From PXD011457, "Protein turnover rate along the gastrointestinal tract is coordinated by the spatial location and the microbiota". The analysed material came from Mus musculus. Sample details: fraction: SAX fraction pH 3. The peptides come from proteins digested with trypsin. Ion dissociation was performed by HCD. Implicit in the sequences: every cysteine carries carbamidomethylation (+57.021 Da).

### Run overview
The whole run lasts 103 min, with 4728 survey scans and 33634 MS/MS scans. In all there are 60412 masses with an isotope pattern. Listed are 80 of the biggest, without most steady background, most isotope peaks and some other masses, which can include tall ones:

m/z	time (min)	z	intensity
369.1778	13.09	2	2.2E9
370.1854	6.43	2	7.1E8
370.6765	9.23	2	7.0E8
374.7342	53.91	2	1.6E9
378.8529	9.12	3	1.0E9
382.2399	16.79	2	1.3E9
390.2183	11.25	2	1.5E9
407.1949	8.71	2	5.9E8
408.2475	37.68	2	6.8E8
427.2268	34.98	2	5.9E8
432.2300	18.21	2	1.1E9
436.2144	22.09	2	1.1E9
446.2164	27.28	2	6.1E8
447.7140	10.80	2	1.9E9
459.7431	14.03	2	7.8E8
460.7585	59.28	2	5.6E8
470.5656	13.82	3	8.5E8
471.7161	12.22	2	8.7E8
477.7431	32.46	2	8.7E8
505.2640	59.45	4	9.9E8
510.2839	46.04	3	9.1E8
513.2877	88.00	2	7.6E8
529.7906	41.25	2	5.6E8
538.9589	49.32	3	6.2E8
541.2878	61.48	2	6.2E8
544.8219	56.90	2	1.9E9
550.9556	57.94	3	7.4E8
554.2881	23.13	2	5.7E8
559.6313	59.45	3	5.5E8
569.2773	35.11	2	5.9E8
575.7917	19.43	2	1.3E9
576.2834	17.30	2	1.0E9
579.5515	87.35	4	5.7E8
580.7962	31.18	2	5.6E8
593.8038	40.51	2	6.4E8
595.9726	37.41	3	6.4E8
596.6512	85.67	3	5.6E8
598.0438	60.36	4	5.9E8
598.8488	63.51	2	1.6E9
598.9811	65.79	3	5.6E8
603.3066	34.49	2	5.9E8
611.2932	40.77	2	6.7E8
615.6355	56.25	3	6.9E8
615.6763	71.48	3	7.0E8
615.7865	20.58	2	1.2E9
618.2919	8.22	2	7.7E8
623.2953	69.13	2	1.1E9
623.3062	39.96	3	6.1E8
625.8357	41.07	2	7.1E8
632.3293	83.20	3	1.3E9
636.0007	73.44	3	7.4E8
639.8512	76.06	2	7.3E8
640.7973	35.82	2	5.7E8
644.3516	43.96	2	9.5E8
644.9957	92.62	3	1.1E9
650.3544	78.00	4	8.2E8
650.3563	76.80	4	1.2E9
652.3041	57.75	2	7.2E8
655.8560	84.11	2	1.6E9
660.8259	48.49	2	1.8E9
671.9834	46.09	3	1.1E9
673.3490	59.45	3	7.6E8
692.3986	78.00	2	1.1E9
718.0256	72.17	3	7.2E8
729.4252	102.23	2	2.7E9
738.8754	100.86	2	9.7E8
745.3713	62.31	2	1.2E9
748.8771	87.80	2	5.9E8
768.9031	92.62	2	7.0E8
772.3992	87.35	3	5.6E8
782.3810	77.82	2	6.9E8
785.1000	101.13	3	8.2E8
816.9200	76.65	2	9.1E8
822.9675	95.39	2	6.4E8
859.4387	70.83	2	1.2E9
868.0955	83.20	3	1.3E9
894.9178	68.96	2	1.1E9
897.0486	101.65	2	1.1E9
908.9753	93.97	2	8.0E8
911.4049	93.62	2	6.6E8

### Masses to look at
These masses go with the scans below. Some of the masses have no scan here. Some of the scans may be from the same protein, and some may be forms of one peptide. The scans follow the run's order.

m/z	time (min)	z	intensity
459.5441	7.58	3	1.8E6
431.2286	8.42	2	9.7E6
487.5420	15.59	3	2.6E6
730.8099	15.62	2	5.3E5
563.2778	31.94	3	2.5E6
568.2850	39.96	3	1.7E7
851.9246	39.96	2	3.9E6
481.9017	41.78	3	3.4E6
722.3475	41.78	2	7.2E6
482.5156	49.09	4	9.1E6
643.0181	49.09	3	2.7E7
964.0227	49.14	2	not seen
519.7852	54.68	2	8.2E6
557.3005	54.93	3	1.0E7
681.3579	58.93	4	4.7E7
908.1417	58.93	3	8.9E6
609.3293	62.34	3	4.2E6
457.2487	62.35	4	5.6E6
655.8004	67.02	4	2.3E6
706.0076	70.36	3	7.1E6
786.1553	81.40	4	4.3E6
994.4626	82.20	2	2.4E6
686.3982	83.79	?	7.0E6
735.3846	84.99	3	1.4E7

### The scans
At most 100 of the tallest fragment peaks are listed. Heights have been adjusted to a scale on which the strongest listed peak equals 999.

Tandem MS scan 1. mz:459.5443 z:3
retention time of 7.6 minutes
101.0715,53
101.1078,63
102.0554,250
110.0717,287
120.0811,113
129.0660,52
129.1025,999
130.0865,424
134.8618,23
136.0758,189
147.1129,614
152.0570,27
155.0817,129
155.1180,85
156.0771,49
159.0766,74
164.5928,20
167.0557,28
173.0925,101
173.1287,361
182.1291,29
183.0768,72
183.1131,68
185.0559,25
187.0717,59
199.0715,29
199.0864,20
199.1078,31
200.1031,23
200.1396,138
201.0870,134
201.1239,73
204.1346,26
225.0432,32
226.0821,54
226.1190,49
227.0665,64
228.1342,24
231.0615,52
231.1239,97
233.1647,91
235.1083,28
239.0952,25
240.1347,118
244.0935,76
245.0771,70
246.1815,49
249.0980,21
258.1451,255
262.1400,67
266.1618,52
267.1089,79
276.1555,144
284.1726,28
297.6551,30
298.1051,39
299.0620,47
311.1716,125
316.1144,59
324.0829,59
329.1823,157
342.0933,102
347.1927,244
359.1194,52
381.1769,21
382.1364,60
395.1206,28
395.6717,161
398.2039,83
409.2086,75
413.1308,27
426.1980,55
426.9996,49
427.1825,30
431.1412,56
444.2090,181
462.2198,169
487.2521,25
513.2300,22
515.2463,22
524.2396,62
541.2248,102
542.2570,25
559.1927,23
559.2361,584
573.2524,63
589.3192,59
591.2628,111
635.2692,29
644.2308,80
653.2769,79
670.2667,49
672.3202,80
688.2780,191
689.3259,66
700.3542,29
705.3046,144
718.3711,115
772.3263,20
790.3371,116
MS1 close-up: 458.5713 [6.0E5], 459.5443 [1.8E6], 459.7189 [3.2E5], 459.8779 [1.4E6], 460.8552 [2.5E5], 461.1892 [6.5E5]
Rank 1: KAEDDLNEDAEK
Est. probability: 99%
Also possible: none found
Source protein: ETS-related transcription factor Elf-1 (Elf1, Q60775)
Interpreted peaks:
- y1, 147.1129
- y2, 276.1555
- y3, 347.1927
- y4, 462.2198
- y5, 591.2628
- y6, 705.3046
- b2, 200.1396
- b3, 329.1823
- b4, 444.2090
- b5, 559.2361
- b6, 672.3202
- y1-H2O, 129.1025
- y1-NH3, 130.0865
- y2-H2O, 258.1451
- y5-H2O, 573.2524
- y6-NH3, 688.2780
- b2-H2O, 182.1291
- b2-NH3, 183.1131
- b3-H2O, 311.1716
- b4-H2O, 426.1980
- b4-NH3, 427.1825
- b5-H2O, 541.2248
- a1, 101.1078
- int. AED-H2O, 298.1051
- int. AED, 316.1144
- int. NED, 359.1194
- int. AEDD, 431.1412
- imm E, 102.0554

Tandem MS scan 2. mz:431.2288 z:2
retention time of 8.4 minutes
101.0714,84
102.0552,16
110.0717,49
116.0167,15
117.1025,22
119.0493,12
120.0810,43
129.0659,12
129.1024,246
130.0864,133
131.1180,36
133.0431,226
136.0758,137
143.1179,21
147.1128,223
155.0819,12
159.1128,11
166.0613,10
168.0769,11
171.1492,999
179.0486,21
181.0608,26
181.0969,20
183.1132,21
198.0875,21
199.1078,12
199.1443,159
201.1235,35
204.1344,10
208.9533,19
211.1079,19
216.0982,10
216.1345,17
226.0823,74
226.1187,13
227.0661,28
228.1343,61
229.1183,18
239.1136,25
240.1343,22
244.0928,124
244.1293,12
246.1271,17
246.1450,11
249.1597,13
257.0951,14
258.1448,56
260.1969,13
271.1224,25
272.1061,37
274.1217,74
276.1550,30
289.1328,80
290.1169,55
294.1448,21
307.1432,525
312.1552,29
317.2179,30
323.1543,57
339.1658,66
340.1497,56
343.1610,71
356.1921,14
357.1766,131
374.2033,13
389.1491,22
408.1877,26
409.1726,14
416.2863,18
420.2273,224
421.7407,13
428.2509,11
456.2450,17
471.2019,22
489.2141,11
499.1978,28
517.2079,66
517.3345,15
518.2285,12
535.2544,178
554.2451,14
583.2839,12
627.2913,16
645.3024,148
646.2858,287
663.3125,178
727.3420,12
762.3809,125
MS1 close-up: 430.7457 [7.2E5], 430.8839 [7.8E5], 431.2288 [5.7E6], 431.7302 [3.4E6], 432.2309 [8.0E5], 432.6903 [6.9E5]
Rank 1: VVQDLCK
Est. probability: 99%
Also possible: none found
Source protein: Electron transfer flavoprotein subunit alpha, mitochondrial (Etfa, Q99LC5)
Interpreted peaks:
- y1, 147.1128
- y2, 307.1432
- y3, 420.2273
- y4, 535.2544
- y5, 663.3125
- y6, 762.3809
- b2, 199.1443
- y1-H2O, 129.1024
- y1-NH3, 130.0864
- y2-H2O, 289.1328
- y2-NH3, 290.1169
- y4-NH3, 518.2285
- y5-H2O, 645.3024
- y5-NH3, 646.2858
- y5-H2O 2+, 323.1543
- a2, 171.1492
- int. DL-CO, 201.1235
- int. QD-CO, 216.0982
- int. VQ, 228.1343
- int. DL, 229.1183
- int. QD, 244.0928
- int. LC-CO, 246.1271
- int. LC, 274.1217
- int. VQD, 343.1610
- int. QDL, 357.1766
- int. DLC, 389.1491
- int. VQDL, 456.2450
- int. QDLC, 517.2079
- imm Q, 101.0714
- imm C(cam), 133.0431

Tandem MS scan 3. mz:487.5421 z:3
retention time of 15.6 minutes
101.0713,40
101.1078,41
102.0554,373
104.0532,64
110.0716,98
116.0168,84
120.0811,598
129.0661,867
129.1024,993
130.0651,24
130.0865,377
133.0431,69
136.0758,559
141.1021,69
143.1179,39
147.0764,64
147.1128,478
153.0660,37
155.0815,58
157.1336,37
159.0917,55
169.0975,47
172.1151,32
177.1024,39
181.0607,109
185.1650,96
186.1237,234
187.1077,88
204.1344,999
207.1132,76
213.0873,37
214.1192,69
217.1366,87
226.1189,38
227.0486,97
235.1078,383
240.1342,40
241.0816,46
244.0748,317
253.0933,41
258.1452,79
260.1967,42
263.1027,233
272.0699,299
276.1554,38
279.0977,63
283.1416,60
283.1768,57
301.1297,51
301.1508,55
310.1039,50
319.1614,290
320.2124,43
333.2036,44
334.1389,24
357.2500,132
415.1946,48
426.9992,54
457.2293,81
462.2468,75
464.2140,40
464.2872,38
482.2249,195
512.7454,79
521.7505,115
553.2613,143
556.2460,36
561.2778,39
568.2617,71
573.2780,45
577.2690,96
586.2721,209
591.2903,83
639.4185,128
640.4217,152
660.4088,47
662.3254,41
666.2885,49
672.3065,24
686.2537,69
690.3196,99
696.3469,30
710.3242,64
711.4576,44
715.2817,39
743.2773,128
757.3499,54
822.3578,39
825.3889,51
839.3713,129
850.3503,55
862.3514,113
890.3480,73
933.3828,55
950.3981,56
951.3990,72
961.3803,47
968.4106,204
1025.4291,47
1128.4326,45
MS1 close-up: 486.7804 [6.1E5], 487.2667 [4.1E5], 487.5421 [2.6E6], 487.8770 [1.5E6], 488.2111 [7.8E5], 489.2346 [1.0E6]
Rank 1: ECEERGFAYDGK
Est. probability: 99%
Also possible: none found
Source protein: Neurolysin, mitochondrial (Nln, Q91YP2)
Interpreted peaks:
- y1, 147.1128
- y2, 204.1344
- y3, 319.1614
- y4, 482.2249
- y5, 553.2613
- y7, 757.3499
- y8 2+, 457.2293
- y9 2+, 521.7505
- y10 2+, 586.2721
- y11 2+, 666.2885
- y1-H2O, 129.1024
- y1-NH3, 130.0865
- y2-H2O, 186.1237
- y2-NH3, 187.1077
- y3-H2O, 301.1508
- y4-H2O, 464.2140
- y9-H2O 2+, 512.7454
- y10-H2O 2+, 577.2690
- b2-H2O, 272.0699
- b5-H2O, 686.2537
- b6-H2O, 743.2773
- b7-H2O, 890.3480
- b8-H2O, 961.3803
- a1, 102.0554
- int. AY-CO, 207.1132
- int. AY, 235.1078
- int. YD, 279.0977
- int. EER, 415.1946
- imm K, 101.1078
- imm F, 120.0811
- imm C(cam), 133.0431
- imm Y, 136.0758

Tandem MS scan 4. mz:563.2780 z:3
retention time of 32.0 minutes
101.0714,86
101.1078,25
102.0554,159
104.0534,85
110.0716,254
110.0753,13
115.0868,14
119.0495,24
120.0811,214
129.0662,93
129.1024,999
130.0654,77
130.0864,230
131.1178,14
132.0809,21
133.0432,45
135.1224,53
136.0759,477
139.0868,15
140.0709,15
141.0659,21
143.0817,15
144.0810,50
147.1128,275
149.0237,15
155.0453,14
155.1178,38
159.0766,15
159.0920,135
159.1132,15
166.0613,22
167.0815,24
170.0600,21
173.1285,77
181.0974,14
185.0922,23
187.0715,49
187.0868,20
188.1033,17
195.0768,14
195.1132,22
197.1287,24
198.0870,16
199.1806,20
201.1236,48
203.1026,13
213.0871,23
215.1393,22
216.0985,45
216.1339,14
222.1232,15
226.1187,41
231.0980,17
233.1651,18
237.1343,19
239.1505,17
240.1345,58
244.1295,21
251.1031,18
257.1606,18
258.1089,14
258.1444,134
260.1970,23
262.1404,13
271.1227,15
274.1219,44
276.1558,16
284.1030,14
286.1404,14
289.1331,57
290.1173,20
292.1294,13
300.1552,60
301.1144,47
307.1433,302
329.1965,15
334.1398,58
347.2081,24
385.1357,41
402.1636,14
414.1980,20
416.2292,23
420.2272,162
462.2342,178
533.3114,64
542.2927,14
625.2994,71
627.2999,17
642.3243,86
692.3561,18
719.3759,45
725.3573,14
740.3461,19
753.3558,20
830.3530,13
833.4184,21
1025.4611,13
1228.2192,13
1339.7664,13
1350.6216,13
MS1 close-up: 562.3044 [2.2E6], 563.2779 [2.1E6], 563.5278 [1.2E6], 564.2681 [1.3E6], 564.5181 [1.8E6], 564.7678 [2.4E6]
Rank 1: KFADYQTNGEIICK via the M+1 peak
Est. probability: 99%
Also possible: none found
Source protein: Interferon-induced helicase C domain-containing protein 1 (Ifih1, Q8R5F7)
Interpreted peaks:
- y1, 147.1128
- y2, 307.1433
- y3, 420.2272
- y4, 533.3114
- y6, 719.3759
- y7, 833.4184
- b3, 347.2081
- b4, 462.2342
- b5, 625.2994
- b6, 753.3558
- b9, 1025.4611
- y1-H2O, 129.1024
- y1-NH3, 130.0864
- y2-H2O, 289.1331
- y2-NH3, 290.1173
- b3-H2O, 329.1965
- a1, 101.1078
- a6, 725.3573
- int. GEI, 300.1552
- int. NGE, 301.1144
- int. FAD, 334.1398
- int. TNGE, 402.1636
- int. NGEI, 414.1980
- imm Q, 101.0714
- imm E, 102.0554
- imm F, 120.0811
- imm C(cam), 133.0432
- imm Y, 136.0759

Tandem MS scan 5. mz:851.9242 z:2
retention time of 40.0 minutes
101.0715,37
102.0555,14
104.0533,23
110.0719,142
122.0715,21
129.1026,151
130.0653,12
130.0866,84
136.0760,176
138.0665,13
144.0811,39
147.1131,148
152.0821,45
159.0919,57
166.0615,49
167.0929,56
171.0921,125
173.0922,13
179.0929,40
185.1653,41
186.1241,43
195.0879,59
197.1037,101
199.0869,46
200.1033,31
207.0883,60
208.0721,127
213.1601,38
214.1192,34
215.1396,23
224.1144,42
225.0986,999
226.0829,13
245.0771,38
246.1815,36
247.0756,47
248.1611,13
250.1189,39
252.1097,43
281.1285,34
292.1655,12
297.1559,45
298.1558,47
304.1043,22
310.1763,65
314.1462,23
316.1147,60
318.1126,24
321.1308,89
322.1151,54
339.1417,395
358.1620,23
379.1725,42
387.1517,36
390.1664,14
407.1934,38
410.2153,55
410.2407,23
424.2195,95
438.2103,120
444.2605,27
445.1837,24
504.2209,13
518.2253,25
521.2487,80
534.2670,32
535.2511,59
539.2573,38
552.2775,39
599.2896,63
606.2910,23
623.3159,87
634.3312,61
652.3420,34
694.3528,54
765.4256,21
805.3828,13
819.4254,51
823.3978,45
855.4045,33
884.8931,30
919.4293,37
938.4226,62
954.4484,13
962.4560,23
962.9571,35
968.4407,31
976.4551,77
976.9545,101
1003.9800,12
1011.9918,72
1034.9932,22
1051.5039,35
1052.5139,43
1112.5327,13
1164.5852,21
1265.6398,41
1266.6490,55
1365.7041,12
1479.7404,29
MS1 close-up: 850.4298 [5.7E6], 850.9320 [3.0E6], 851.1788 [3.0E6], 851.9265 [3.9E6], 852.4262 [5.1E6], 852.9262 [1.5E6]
Rank 1: SHNVTLIDEAAQNYK
Est. probability: 99%
Also possible: none found
Source protein: E3 ubiquitin-protein ligase TRIM31 (Trim31, Q8R0K2)
Interpreted peaks:
- y1, 147.1131
- y2, 310.1763
- y3, 424.2195
- y4, 552.2775
- y5, 623.3159
- y6, 694.3528
- y7, 823.3978
- y8, 938.4226
- y9, 1051.5039
- y10, 1164.5852
- y11, 1265.6398
- b2, 225.0986
- b3, 339.1417
- b4, 438.2103
- b5, 539.2573
- b6, 652.3420
- b7, 765.4256
- y1-H2O, 129.1026
- y1-NH3, 130.0866
- y2-H2O, 292.1655
- y3-NH3, 407.1934
- y4-H2O, 534.2670
- y4-NH3, 535.2511
- y5-NH3, 606.2910
- y7-H2O, 805.3828
- b2-H2O, 207.0883
- b3-H2O, 321.1308
- b3-NH3, 322.1151
- b5-H2O, 521.2487
- b6-H2O, 634.3312
- a2, 197.1037
- a4, 410.2153
- int. NV-CO, 186.1241
- int. AQ, 200.1033
- int. NV, 214.1192
- int. TL, 215.1396
- int. HN-CO, 224.1144
- int. DE, 245.0771
- int. HN, 252.1097
- int. AQN, 314.1462
- int. DEA, 316.1147
- int. IDE, 358.1620
- int. DEAA, 387.1517
- imm Q, 101.0715
- imm E, 102.0555
- imm H, 110.0719
- imm Y, 136.0760
- y9 isotope, 1052.5139
- y11 isotope, 1266.6490

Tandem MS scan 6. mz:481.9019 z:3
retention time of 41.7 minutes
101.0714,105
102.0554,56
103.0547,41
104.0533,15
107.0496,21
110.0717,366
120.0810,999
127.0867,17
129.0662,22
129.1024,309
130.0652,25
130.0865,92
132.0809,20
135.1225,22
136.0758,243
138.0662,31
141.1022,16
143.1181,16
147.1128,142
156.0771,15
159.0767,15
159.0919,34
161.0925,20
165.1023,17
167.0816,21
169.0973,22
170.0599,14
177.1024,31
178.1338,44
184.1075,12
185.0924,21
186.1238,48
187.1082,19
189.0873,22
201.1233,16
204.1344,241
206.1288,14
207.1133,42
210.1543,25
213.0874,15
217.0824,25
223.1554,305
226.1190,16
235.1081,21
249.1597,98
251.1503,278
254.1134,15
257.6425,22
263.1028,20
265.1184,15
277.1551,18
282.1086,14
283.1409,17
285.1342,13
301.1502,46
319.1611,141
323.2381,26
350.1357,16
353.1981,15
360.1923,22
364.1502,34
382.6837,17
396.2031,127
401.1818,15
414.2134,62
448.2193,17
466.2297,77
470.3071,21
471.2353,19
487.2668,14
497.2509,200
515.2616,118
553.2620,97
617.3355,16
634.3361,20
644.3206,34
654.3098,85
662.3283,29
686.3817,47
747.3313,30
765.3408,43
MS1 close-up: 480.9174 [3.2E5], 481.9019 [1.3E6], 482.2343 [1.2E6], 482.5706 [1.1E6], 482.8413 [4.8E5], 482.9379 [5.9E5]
Rank 1: HIYTFQTSFDGK
Est. probability: 99%
Also possible: none found
Source protein: E3 ubiquitin-protein ligase TRIM31 (Trim31, Q8R0K2)
Interpreted peaks:
- y1, 147.1128
- y2, 204.1344
- y3, 319.1611
- y4, 466.2297
- y5, 553.2620
- y6, 654.3098
- b2, 251.1503
- b3, 414.2134
- b4, 515.2616
- b5, 662.3283
- y1-H2O, 129.1024
- y1-NH3, 130.0865
- y2-H2O, 186.1238
- y2-NH3, 187.1082
- y3-H2O, 301.1502
- y4-H2O, 448.2193
- y7-NH3, 765.3408
- y7-H2O 2+, 382.6837
- b3-H2O, 396.2031
- b4-H2O, 497.2509
- b5-H2O, 644.3206
- a2, 223.1554
- a4, 487.2668
- a5, 634.3361
- int. TS-CO, 161.0925
- int. TS, 189.0873
- int. SF-CO, 207.1133
- int. SF, 235.1081
- int. IY-CO, 249.1597
- int. FD, 263.1028
- int. YT, 265.1184
- int. IY, 277.1551
- int. SFD, 350.1357
- imm Q, 101.0714
- imm H, 110.0717
- imm F, 120.0810
- imm Y, 136.0758

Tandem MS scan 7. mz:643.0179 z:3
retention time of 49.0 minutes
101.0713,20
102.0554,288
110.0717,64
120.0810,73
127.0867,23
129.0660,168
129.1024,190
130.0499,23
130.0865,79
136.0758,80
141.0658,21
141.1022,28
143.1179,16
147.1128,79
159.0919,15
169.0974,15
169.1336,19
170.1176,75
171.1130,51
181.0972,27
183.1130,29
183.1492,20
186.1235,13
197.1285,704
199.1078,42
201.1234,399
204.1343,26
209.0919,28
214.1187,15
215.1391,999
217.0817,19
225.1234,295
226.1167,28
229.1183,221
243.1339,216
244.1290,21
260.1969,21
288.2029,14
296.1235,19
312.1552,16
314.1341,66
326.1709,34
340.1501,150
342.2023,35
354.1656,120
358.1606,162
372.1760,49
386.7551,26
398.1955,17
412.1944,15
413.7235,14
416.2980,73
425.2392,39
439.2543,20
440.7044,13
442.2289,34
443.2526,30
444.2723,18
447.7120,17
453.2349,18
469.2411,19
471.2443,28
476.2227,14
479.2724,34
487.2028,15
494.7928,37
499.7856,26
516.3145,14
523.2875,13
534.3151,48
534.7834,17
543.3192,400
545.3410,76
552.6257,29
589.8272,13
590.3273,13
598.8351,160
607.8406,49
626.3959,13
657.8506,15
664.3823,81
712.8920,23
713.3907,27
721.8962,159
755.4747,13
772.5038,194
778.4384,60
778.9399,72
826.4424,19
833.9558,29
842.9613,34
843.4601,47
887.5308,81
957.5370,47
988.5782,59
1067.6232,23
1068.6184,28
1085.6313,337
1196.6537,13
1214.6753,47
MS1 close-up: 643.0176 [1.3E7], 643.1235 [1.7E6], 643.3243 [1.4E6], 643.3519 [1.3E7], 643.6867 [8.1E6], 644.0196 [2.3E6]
Rank 1: EIEIDIEPTDKVERIK
Est. probability: 99%
Also possible: none found
Source protein: Ubiquitin-like protein NEDD8 (Nedd8, P29595)
Interpreted peaks:
- y1, 147.1128
- y2, 260.1969
- y3, 416.2980
- y4, 545.3410
- y6, 772.5038
- y6 2+, 386.7551
- y7, 887.5308
- y7 2+, 444.2723
- y8, 988.5782
- y8 2+, 494.7928
- y9, 1085.6313
- y9 2+, 543.3192
- y10, 1214.6753
- y10 2+, 607.8406
- y11 2+, 664.3823
- y12 2+, 721.8962
- y13 2+, 778.4384
- y14 2+, 842.9613
- b2, 243.1339
- b3, 372.1760
- y1-H2O, 129.1024
- y1-NH3, 130.0865
- y5-H2O, 626.3959
- y6-NH3, 755.4747
- y9-H2O, 1067.6232
- y9-H2O 2+, 534.3151
- y10-H2O, 1196.6537
- y10-H2O 2+, 598.8351
- y12-H2O 2+, 712.8920
- y14-H2O 2+, 833.9558
- b2-H2O, 225.1234
- b3-H2O, 354.1656
- a1, 102.0554
- a2, 215.1391
- int. PT-CO, 171.1130
- int. PT-H2O, 181.0972
- int. PT, 199.1078
- int. ID-CO, 201.1234
- int. TD, 217.0817
- int. ID, 229.1183
- int. DK, 244.1290
- int. PTD-H2O, 296.1235
- int. PTD, 314.1341
- int. EID-H2O, 340.1501
- int. IDI, 342.2023
- int. EID, 358.1606
- int. PTDK, 442.2289
- int. IEID, 471.2443
- y12-H2O 2+ isotope, 713.3907
- y13 2+ isotope, 778.9399
- y14 2+ isotope, 843.4601
- y9-H2O isotope, 1068.6184

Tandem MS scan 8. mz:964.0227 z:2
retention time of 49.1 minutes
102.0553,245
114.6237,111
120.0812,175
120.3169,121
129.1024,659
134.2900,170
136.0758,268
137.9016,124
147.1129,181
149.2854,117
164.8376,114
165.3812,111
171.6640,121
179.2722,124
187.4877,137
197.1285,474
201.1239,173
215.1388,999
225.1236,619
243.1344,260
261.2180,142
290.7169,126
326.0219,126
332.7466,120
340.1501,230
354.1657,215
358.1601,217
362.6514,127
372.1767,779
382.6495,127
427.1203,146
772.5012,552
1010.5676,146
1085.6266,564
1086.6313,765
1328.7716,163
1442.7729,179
The same neutral mass as scan 7, in a different charge state and at about the same time. The peaks in common include that scan's b2, b3, y1, y6 and y9.
Rank 1: EIEIDIEPTDKVERIK
Est. probability: 90%
Also possible: none found
Source protein: Ubiquitin-like protein NEDD8 (Nedd8, P29595)
Interpreted peaks:
- y1, 147.1129
- y6, 772.5012
- y9, 1085.6266
- y12, 1442.7729
- b2, 243.1344
- b3, 372.1767
- y1-H2O, 129.1024
- b2-H2O, 225.1236
- b3-H2O, 354.1657
- a1, 102.0553
- a2, 215.1388
- int. EID-H2O, 340.1501
- int. EID, 358.1601
- y9 isotope, 1086.6313

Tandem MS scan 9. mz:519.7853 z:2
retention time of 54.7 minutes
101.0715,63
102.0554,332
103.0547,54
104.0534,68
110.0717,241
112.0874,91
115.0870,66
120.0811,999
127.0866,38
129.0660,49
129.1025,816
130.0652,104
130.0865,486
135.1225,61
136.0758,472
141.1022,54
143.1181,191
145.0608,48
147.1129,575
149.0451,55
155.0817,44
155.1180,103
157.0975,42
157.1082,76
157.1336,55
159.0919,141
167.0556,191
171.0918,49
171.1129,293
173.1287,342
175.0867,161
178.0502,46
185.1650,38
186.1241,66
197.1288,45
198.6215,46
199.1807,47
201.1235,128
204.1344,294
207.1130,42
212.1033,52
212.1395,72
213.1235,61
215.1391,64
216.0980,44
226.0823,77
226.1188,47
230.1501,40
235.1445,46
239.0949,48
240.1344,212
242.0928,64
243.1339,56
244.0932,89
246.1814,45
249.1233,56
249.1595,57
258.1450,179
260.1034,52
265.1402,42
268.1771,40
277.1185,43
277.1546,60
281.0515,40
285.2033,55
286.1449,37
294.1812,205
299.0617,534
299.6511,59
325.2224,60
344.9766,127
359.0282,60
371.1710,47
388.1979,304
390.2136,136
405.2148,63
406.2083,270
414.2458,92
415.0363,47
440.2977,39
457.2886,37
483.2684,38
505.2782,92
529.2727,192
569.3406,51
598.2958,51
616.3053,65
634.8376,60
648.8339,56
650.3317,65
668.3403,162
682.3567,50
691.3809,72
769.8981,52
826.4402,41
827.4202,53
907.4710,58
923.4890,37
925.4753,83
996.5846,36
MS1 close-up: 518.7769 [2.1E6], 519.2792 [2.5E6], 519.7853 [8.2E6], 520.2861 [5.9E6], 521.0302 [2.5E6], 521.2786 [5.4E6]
Rank 1: KEFNPYLK
Est. probability: 85%
Also possible: none found
Source protein: Interferon-induced helicase C domain-containing protein 1 (Ifih1, Q8R5F7)
Interpreted peaks:
- y1, 147.1129
- b2, 258.1450
- b3, 405.2148
- b5, 616.3053
- y1-H2O, 129.1025
- y1-NH3, 130.0865
- b2-H2O, 240.1344
- b5-H2O, 598.2958
- b5-H2O 2+, 299.6511
- a2, 230.1501
- imm E, 102.0554
- imm F, 120.0811
- imm Y, 136.0758

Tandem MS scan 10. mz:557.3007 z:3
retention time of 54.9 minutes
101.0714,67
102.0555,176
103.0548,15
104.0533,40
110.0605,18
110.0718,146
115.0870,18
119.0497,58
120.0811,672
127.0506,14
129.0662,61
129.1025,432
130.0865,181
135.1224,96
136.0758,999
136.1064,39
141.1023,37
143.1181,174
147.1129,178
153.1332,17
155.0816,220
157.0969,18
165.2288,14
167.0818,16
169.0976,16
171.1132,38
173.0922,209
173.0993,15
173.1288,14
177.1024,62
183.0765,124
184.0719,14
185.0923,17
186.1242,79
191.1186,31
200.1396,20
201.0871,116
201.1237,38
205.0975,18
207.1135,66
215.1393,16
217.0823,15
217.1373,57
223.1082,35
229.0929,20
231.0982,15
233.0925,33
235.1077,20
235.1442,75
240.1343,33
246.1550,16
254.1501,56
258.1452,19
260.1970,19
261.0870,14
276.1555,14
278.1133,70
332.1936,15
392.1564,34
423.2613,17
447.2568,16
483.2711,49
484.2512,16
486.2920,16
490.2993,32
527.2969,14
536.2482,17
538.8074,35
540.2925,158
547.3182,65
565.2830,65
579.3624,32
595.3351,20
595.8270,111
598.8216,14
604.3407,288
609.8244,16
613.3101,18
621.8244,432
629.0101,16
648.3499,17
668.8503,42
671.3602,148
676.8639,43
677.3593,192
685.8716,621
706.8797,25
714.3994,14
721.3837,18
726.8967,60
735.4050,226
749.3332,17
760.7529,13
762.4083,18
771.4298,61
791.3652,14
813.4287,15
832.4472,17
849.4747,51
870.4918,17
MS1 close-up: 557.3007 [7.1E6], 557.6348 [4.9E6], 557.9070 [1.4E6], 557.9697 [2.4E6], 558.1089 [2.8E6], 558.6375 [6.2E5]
Rank 1: EAVYNNIMRRYLK
Est. probability: 99%
Also possible: none found
Source protein: Interferon-induced helicase C domain-containing protein 1 (Ifih1, Q8R5F7)
Interpreted peaks:
- y1, 147.1129
- y2, 260.1970
- y3, 423.2613
- y4, 579.3624
- y7 2+, 490.2993
- y8 2+, 547.3182
- y9 2+, 604.3407
- y10 2+, 685.8716
- y11 2+, 735.4050
- b2, 201.0871
- y1-H2O, 129.1025
- y1-NH3, 130.0865
- y6-NH3, 849.4747
- y8-NH3 2+, 538.8074
- y9-NH3 2+, 595.8270
- y10-NH3 2+, 677.3593
- y11-NH3 2+, 726.8967
- y12-NH3 2+, 762.4083
- b2-H2O, 183.0765
- a1, 102.0555
- a2, 173.0922
- int. AV-CO, 143.1181
- int. AV, 171.1132
- int. NN, 229.0929
- int. YN, 278.1133
- int. YNN, 392.1564
- imm M, 104.0533
- imm Y, 136.0758

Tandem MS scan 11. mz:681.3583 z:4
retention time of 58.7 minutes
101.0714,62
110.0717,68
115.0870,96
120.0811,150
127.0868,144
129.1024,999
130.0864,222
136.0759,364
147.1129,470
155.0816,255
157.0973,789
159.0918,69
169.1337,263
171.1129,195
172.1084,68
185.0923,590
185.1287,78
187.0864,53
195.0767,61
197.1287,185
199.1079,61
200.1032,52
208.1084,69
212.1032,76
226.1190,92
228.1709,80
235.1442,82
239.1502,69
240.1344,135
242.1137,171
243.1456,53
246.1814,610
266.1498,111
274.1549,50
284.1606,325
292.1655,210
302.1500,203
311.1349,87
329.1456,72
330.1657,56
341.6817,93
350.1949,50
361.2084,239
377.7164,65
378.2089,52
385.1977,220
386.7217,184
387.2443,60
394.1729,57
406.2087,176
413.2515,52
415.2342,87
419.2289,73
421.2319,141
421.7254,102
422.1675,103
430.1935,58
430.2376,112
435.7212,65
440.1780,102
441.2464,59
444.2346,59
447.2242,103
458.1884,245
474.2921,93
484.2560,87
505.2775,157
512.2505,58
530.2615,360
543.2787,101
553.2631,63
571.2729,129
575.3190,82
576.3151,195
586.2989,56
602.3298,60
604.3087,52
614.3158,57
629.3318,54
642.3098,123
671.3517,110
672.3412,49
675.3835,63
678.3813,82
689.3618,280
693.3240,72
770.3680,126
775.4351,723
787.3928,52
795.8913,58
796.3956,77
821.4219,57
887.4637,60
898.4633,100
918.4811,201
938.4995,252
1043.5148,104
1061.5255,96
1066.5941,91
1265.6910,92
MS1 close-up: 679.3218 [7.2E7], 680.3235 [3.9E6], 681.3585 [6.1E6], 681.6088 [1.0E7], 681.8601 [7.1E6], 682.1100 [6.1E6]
Rank 1: SPVYKNPTPGSSELAQKYPGFIDVK
Est. probability: 99%
Also possible: none found
Source protein: Arylacetamide deacetylase (Aadac, Q99PG0)
Interpreted peaks:
- y1, 147.1129
- y2, 246.1814
- y3, 361.2084
- y4, 474.2921
- y6, 678.3813
- y7, 775.4351
- y8, 938.4995
- y9, 1066.5941
- y11, 1265.6910
- y17 2+, 918.4811
- b2, 185.0923
- b3, 284.1606
- b4, 447.2242
- b5, 575.3190
- b6, 689.3618
- b8, 887.4637
- b8 2+, 444.2346
- y1-H2O, 129.1024
- y1-NH3, 130.0864
- y2-H2O, 228.1709
- b3-H2O, 266.1498
- b6-H2O, 671.3517
- b6-NH3, 672.3412
- b7-NH3 2+, 385.1977
- b8-NH3 2+, 435.7212
- a2, 157.0973
- a4, 419.2289
- int. PG-CO, 127.0868
- int. PG, 155.0816
- int. PV-CO, 169.1337
- int. PT-CO, 171.1129
- int. AQ-CO, 172.1084
- int. LA, 185.1287
- int. PV, 197.1287
- int. PT, 199.1079
- int. AQ, 200.1032
- int. NP, 212.1032
- int. PGS, 242.1137
- int. KN, 243.1456
- int. YK, 292.1655
- int. PGF, 302.1500
- int. PGSS, 329.1456
- int. SEL, 330.1657
- int. YKN, 406.2087
- int. PGFI, 415.2342
- int. KNPT, 441.2464
- int. PGSSE, 458.1884
- int. VYKN, 505.2775
- int. PGFID, 530.2615
- int. PGSSEL, 571.2729
- int. PVYKN, 602.3298
- int. PGFIDV, 629.3318
- imm Q, 101.0714
- imm F, 120.0811
- imm Y, 136.0759

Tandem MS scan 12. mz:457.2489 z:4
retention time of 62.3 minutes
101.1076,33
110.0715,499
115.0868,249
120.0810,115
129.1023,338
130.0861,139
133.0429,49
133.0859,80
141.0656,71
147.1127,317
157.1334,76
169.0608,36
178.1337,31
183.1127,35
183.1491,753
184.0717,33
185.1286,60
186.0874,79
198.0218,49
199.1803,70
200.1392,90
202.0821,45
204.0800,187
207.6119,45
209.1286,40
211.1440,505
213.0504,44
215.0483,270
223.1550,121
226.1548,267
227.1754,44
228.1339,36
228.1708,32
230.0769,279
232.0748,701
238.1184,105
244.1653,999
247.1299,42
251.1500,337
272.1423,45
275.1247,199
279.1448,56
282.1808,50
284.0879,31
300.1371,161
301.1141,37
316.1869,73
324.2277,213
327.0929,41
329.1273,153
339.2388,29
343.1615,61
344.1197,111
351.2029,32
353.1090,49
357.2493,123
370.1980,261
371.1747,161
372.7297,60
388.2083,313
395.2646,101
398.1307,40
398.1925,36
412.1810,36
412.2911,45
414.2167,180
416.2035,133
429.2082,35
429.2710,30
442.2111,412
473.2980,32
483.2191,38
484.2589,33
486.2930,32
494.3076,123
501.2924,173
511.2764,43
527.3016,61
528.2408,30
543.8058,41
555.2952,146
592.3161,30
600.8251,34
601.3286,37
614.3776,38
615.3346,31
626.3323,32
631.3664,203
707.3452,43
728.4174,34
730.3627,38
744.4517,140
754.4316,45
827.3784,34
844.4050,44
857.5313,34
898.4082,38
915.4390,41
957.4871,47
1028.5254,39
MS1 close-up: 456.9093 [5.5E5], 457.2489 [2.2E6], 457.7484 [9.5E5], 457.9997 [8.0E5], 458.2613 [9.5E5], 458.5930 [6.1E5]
Rank 1: ACPLLANDNILHHLPK
Est. probability: 99%
Also possible: none found
Source protein: Arylacetamide deacetylase (Aadac, Q99PG0)
Interpreted peaks:
- y1, 147.1127
- y2, 244.1653
- y3, 357.2493
- y4, 494.3076
- y5, 631.3664
- y5 2+, 316.1869
- y6, 744.4517
- y6 2+, 372.7297
- y7, 857.5313
- y7 2+, 429.2710
- y8 2+, 486.2930
- y9 2+, 543.8058
- y10 2+, 600.8251
- b2, 232.0748
- b3, 329.1273
- b4, 442.2111
- b5, 555.2952
- b6, 626.3323
- y1-H2O, 129.1023
- y1-NH3, 130.0861
- y2-H2O, 226.1548
- y3-H2O, 339.2388
- y10-NH3 2+, 592.3161
- a2, 204.0800
- a4, 414.2167
- a5, 527.3016
- int. AND, 301.1141
- int. PLL, 324.2277
- int. DNI, 343.1615
- int. NDN, 344.1197
- int. CPL, 371.1747
- int. LHH, 388.2083
- int. PLLA, 395.2646
- int. CPLL, 484.2589
- int. ILHH, 501.2924
- imm K, 101.1076
- imm H, 110.0715
- imm C(cam), 133.0429
- y10 2+ isotope, 601.3286

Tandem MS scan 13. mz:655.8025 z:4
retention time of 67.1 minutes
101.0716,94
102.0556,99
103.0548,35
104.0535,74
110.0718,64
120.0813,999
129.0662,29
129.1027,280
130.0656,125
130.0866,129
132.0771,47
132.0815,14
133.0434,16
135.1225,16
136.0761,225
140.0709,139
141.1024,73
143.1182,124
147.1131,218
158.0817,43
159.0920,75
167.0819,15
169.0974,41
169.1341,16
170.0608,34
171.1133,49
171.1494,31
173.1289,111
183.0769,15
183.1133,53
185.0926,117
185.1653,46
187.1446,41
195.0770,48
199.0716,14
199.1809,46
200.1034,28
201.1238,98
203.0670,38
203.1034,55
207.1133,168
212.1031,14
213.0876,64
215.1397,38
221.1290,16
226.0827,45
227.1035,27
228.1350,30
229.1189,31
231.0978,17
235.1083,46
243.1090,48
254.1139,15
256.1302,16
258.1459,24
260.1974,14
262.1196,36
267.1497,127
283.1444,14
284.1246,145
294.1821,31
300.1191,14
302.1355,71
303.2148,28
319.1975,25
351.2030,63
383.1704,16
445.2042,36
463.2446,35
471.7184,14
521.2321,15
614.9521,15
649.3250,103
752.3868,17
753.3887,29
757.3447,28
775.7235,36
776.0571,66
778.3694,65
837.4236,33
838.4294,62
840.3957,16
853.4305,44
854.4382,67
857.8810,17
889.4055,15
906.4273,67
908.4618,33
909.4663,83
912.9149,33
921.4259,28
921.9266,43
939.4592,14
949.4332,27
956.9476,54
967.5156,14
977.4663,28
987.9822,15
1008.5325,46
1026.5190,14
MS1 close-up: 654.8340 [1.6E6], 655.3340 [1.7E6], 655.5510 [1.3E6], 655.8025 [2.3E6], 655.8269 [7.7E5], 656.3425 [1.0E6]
Rank 1: ETSFNQAYGRDLMEAQEWCRK via the M+1 peak
Est. probability: 98%
Also possible: none found
Source protein: Serine/threonine-protein kinase mTOR (Mtor, Q9JLN9)
Interpreted peaks:
- y1, 147.1131
- y2, 303.2148
- y3, 463.2446
- y4, 649.3250
- y5, 778.3694
- y6, 906.4273
- y7, 977.4663
- y15 2+, 956.9476
- b2, 231.0978
- b13 2+, 757.3447
- y1-H2O, 129.1027
- y1-NH3, 130.0866
- y6-NH3, 889.4055
- y6-NH3 2+, 445.2042
- y14-NH3 2+, 912.9149
- b2-H2O, 213.0876
- b3-H2O, 300.1191
- a1, 102.0556
- a2, 203.1034
- int. QA, 200.1034
- int. DL-CO, 201.1238
- int. SF-CO, 207.1133
- int. DL, 229.1189
- int. SF, 235.1083
- int. NQ, 243.1090
- int. FN, 262.1196
- imm Q, 101.0716
- imm M, 104.0535
- imm F, 120.0813
- imm C(cam), 133.0434
- imm Y, 136.0761
- imm W, 159.0920

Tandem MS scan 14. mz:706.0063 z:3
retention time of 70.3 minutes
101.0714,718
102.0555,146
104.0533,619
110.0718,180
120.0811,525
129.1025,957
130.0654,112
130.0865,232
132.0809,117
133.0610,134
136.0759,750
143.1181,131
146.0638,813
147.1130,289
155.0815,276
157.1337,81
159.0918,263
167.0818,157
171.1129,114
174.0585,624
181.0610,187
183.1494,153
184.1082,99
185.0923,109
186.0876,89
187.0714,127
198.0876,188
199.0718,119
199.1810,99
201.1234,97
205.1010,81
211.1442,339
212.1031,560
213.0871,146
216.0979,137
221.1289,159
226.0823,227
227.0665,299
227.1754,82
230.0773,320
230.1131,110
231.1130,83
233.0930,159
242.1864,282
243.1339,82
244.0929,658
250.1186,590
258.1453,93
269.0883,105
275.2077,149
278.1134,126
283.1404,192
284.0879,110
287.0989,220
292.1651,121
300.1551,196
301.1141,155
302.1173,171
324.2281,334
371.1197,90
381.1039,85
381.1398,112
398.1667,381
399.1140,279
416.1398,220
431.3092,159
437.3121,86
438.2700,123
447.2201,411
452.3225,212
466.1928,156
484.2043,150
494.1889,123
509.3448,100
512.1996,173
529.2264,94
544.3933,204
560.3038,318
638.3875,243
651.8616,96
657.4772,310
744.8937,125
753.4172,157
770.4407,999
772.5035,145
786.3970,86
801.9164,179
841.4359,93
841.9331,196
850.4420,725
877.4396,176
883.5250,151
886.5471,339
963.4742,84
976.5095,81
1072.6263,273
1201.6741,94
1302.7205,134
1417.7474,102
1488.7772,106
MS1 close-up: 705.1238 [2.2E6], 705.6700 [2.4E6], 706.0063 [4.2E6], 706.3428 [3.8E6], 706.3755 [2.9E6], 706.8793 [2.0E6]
Rank 1: (+42.01)-MQDPNADTEWNDILRKK
Est. probability: 99%
Also possible: none found
Source protein: Phosducin-like protein 3 (Pdcl3, Q8BVF2)
Interpreted peaks:
- y1, 147.1130
- y2, 275.2077
- y3, 431.3092
- y4, 544.3933
- y5, 657.4772
- y6, 772.5035
- y7, 886.5471
- y8, 1072.6263
- y9, 1201.6741
- y10, 1302.7205
- y10 2+, 651.8616
- y11, 1417.7474
- y12, 1488.7772
- y12 2+, 744.8937
- y13 2+, 801.9164
- y14 2+, 850.4420
- b1, 174.0585
- b2, 302.1173
- y1-H2O, 129.1025
- y1-NH3, 130.0865
- y14-H2O 2+, 841.4359
- y14-NH3 2+, 841.9331
- y16-NH3 2+, 963.4742
- a1, 146.0638
- int. PNA, 283.1404
- int. NAD, 301.1141
- int. DPNA, 398.1667
- imm Q, 101.0714
- imm E, 102.0555
- imm M, 104.0533
- imm W, 159.0918

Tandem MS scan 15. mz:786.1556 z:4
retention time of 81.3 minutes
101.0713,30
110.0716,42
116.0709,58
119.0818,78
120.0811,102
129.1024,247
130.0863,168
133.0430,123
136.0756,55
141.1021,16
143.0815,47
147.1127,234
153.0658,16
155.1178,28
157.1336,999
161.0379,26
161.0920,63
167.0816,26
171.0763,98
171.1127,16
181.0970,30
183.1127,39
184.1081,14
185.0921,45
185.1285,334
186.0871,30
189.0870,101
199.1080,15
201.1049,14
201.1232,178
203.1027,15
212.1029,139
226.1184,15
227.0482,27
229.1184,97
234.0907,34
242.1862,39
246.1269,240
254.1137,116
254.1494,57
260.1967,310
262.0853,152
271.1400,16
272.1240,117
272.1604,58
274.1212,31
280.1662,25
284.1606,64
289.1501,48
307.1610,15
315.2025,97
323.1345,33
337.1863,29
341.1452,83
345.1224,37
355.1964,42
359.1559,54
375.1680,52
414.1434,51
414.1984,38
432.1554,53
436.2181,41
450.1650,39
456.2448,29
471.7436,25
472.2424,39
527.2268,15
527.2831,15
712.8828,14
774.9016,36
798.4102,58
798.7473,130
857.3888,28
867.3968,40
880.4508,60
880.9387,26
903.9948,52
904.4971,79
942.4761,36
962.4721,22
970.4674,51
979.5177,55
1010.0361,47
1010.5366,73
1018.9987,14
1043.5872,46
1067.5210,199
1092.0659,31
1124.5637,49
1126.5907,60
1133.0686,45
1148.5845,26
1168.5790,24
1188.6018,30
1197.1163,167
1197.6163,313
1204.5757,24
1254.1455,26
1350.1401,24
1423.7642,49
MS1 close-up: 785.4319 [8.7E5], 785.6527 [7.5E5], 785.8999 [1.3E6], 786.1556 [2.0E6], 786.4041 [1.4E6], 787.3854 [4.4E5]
Rank 1: AISTTCIPNYPDRNLPTVFVYREGDIK via the M+2 peak
Est. probability: 90%
Also possible: none found
Source protein: Phosducin-like protein 3 (Pdcl3, Q8BVF2)
Interpreted peaks:
- y1, 147.1127
- y2, 260.1967
- y7, 880.4508
- y8, 979.5177
- y9, 1126.5907
- y12, 1423.7642
- y15 2+, 903.9948
- y17 2+, 1010.0361
- y19 2+, 1148.5845
- y20 2+, 1197.1163
- y20 3+, 798.4102
- b2, 185.1285
- b3, 272.1604
- y1-H2O, 129.1024
- y1-NH3, 130.0863
- y2-H2O, 242.1862
- y20-NH3 2+, 1188.6018
- b3-H2O, 254.1494
- b4-H2O, 355.1964
- b5-H2O, 456.2448
- a2, 157.1336
- int. TCI, 375.1680
- int. STTC, 450.1650
- imm F, 120.0811
- imm C(cam), 133.0430
- imm Y, 136.0756
- y20 3+ isotope, 798.7473
- y15 2+ isotope, 904.4971
- y17 2+ isotope, 1010.5366
- y20 2+ isotope, 1197.6163

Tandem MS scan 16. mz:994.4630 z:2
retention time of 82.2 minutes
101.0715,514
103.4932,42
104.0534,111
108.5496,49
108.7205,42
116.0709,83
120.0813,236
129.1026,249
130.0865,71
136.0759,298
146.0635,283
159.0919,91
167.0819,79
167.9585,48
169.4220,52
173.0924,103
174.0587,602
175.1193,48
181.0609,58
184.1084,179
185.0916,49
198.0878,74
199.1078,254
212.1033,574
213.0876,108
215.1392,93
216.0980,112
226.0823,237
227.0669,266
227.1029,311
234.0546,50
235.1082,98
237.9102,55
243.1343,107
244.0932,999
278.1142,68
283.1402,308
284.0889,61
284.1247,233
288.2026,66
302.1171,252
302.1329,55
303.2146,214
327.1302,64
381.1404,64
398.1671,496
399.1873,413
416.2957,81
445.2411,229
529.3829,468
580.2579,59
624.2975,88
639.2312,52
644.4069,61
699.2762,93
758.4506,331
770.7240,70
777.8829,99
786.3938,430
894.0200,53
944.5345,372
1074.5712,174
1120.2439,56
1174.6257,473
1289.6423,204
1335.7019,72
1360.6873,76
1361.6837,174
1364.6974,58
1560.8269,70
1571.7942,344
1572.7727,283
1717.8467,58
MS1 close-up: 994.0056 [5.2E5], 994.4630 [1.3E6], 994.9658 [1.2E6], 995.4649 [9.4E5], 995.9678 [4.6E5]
Relative to scan 14, the neutral mass is about 128.09 Da lighter. Shared peaks include that scan's b1 and b2. Shifted by that mass: that scan's y3 to 303.2146 (y2 here), y5 to 529.3829 (y4 here), y6 to 644.4069 (y5 here), y7 to 758.4506 (y6 here), y8 to 944.5345 (y7 here).
Rank 1: (+42.01)-MQDPNADTEWNDILRK
Est. probability: 99%
Also possible: none found
Source protein: Phosducin-like protein 3 (Pdcl3, Q8BVF2)
Interpreted peaks:
- y2, 303.2146
- y3, 416.2957
- y4, 529.3829
- y5, 644.4069
- y6, 758.4506
- y7, 944.5345
- y9, 1174.6257
- y10, 1289.6423
- y11, 1360.6873
- y13, 1571.7942
- y13 2+, 786.3938
- b1, 174.0587
- b2, 302.1171
- b6, 699.2762
- y1-H2O, 129.1026
- y1-NH3, 130.0865
- y13-NH3 2+, 777.8829
- a1, 146.0635
- int. PNA, 283.1402
- int. DPN, 327.1302
- int. DPNA, 398.1671
- imm Q, 101.0715
- imm M, 104.0534
- imm W, 159.0919

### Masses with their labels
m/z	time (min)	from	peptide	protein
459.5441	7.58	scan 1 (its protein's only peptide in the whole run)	KAEDDLNEDAEK	Elf1 (rests on one peptide)
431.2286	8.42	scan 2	VVQDLCK	Etfa
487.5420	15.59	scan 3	ECEERGFAYDGK	Nln
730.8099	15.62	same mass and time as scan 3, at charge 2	ECEERGFAYDGK	Nln
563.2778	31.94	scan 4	KFADYQTNGEIICK via the M+1 peak	Ifih1
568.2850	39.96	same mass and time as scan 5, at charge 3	SHNVTLIDEAAQNYK	Trim31
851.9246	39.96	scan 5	SHNVTLIDEAAQNYK	Trim31
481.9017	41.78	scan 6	HIYTFQTSFDGK	Trim31
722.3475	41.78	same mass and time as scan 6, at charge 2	HIYTFQTSFDGK	Trim31
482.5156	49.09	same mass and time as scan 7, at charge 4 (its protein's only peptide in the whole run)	EIEIDIEPTDKVERIK	Nedd8 (rests on one peptide)
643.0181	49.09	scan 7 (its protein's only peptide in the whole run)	EIEIDIEPTDKVERIK	Nedd8 (rests on one peptide)
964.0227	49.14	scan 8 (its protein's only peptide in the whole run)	EIEIDIEPTDKVERIK	Nedd8 (rests on one peptide)
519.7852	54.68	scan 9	KEFNPYLK	Ifih1
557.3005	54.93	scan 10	EAVYNNIMRRYLK	Ifih1
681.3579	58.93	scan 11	SPVYKNPTPGSSELAQKYPGFIDVK	Aadac
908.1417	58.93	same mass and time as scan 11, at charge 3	SPVYKNPTPGSSELAQKYPGFIDVK	Aadac
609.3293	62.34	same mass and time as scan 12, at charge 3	ACPLLANDNILHHLPK	Aadac
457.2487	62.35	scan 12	ACPLLANDNILHHLPK	Aadac
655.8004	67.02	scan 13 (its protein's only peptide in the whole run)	ETSFNQAYGRDLMEAQEWCRK via the M+1 peak	Mtor (rests on one peptide)
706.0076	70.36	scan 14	(+42.01)-MQDPNADTEWNDILRKK	Pdcl3
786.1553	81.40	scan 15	AISTTCIPNYPDRNLPTVFVYREGDIK via the M+2 peak	Pdcl3
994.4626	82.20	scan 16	(+42.01)-MQDPNADTEWNDILRK	Pdcl3
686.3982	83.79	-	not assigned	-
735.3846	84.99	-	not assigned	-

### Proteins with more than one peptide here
- Scans 4, 9 and 10: 3 peptides of Interferon-induced helicase C domain-containing protein 1 (Ifih1, Q8R5F7). These scans cover residues 376-383, 452-464 and 950-963 of its 1025 residues.
- Scans 5 and 6: 2 peptides of E3 ubiquitin-protein ligase TRIM31 (Trim31, Q8R0K2). These scans cover residues 124-138 and 478-489 of its 507 residues.
- Scans 11 and 12: 2 peptides of Arylacetamide deacetylase (Aadac, Q99PG0). These scans cover residues 293-333 of its 398 residues.
- Scans 14, 15 and 16: 3 peptides of Phosducin-like protein 3 (Pdcl3, Q8BVF2). These scans cover residues 1-17 and 150-176 of its 240 residues.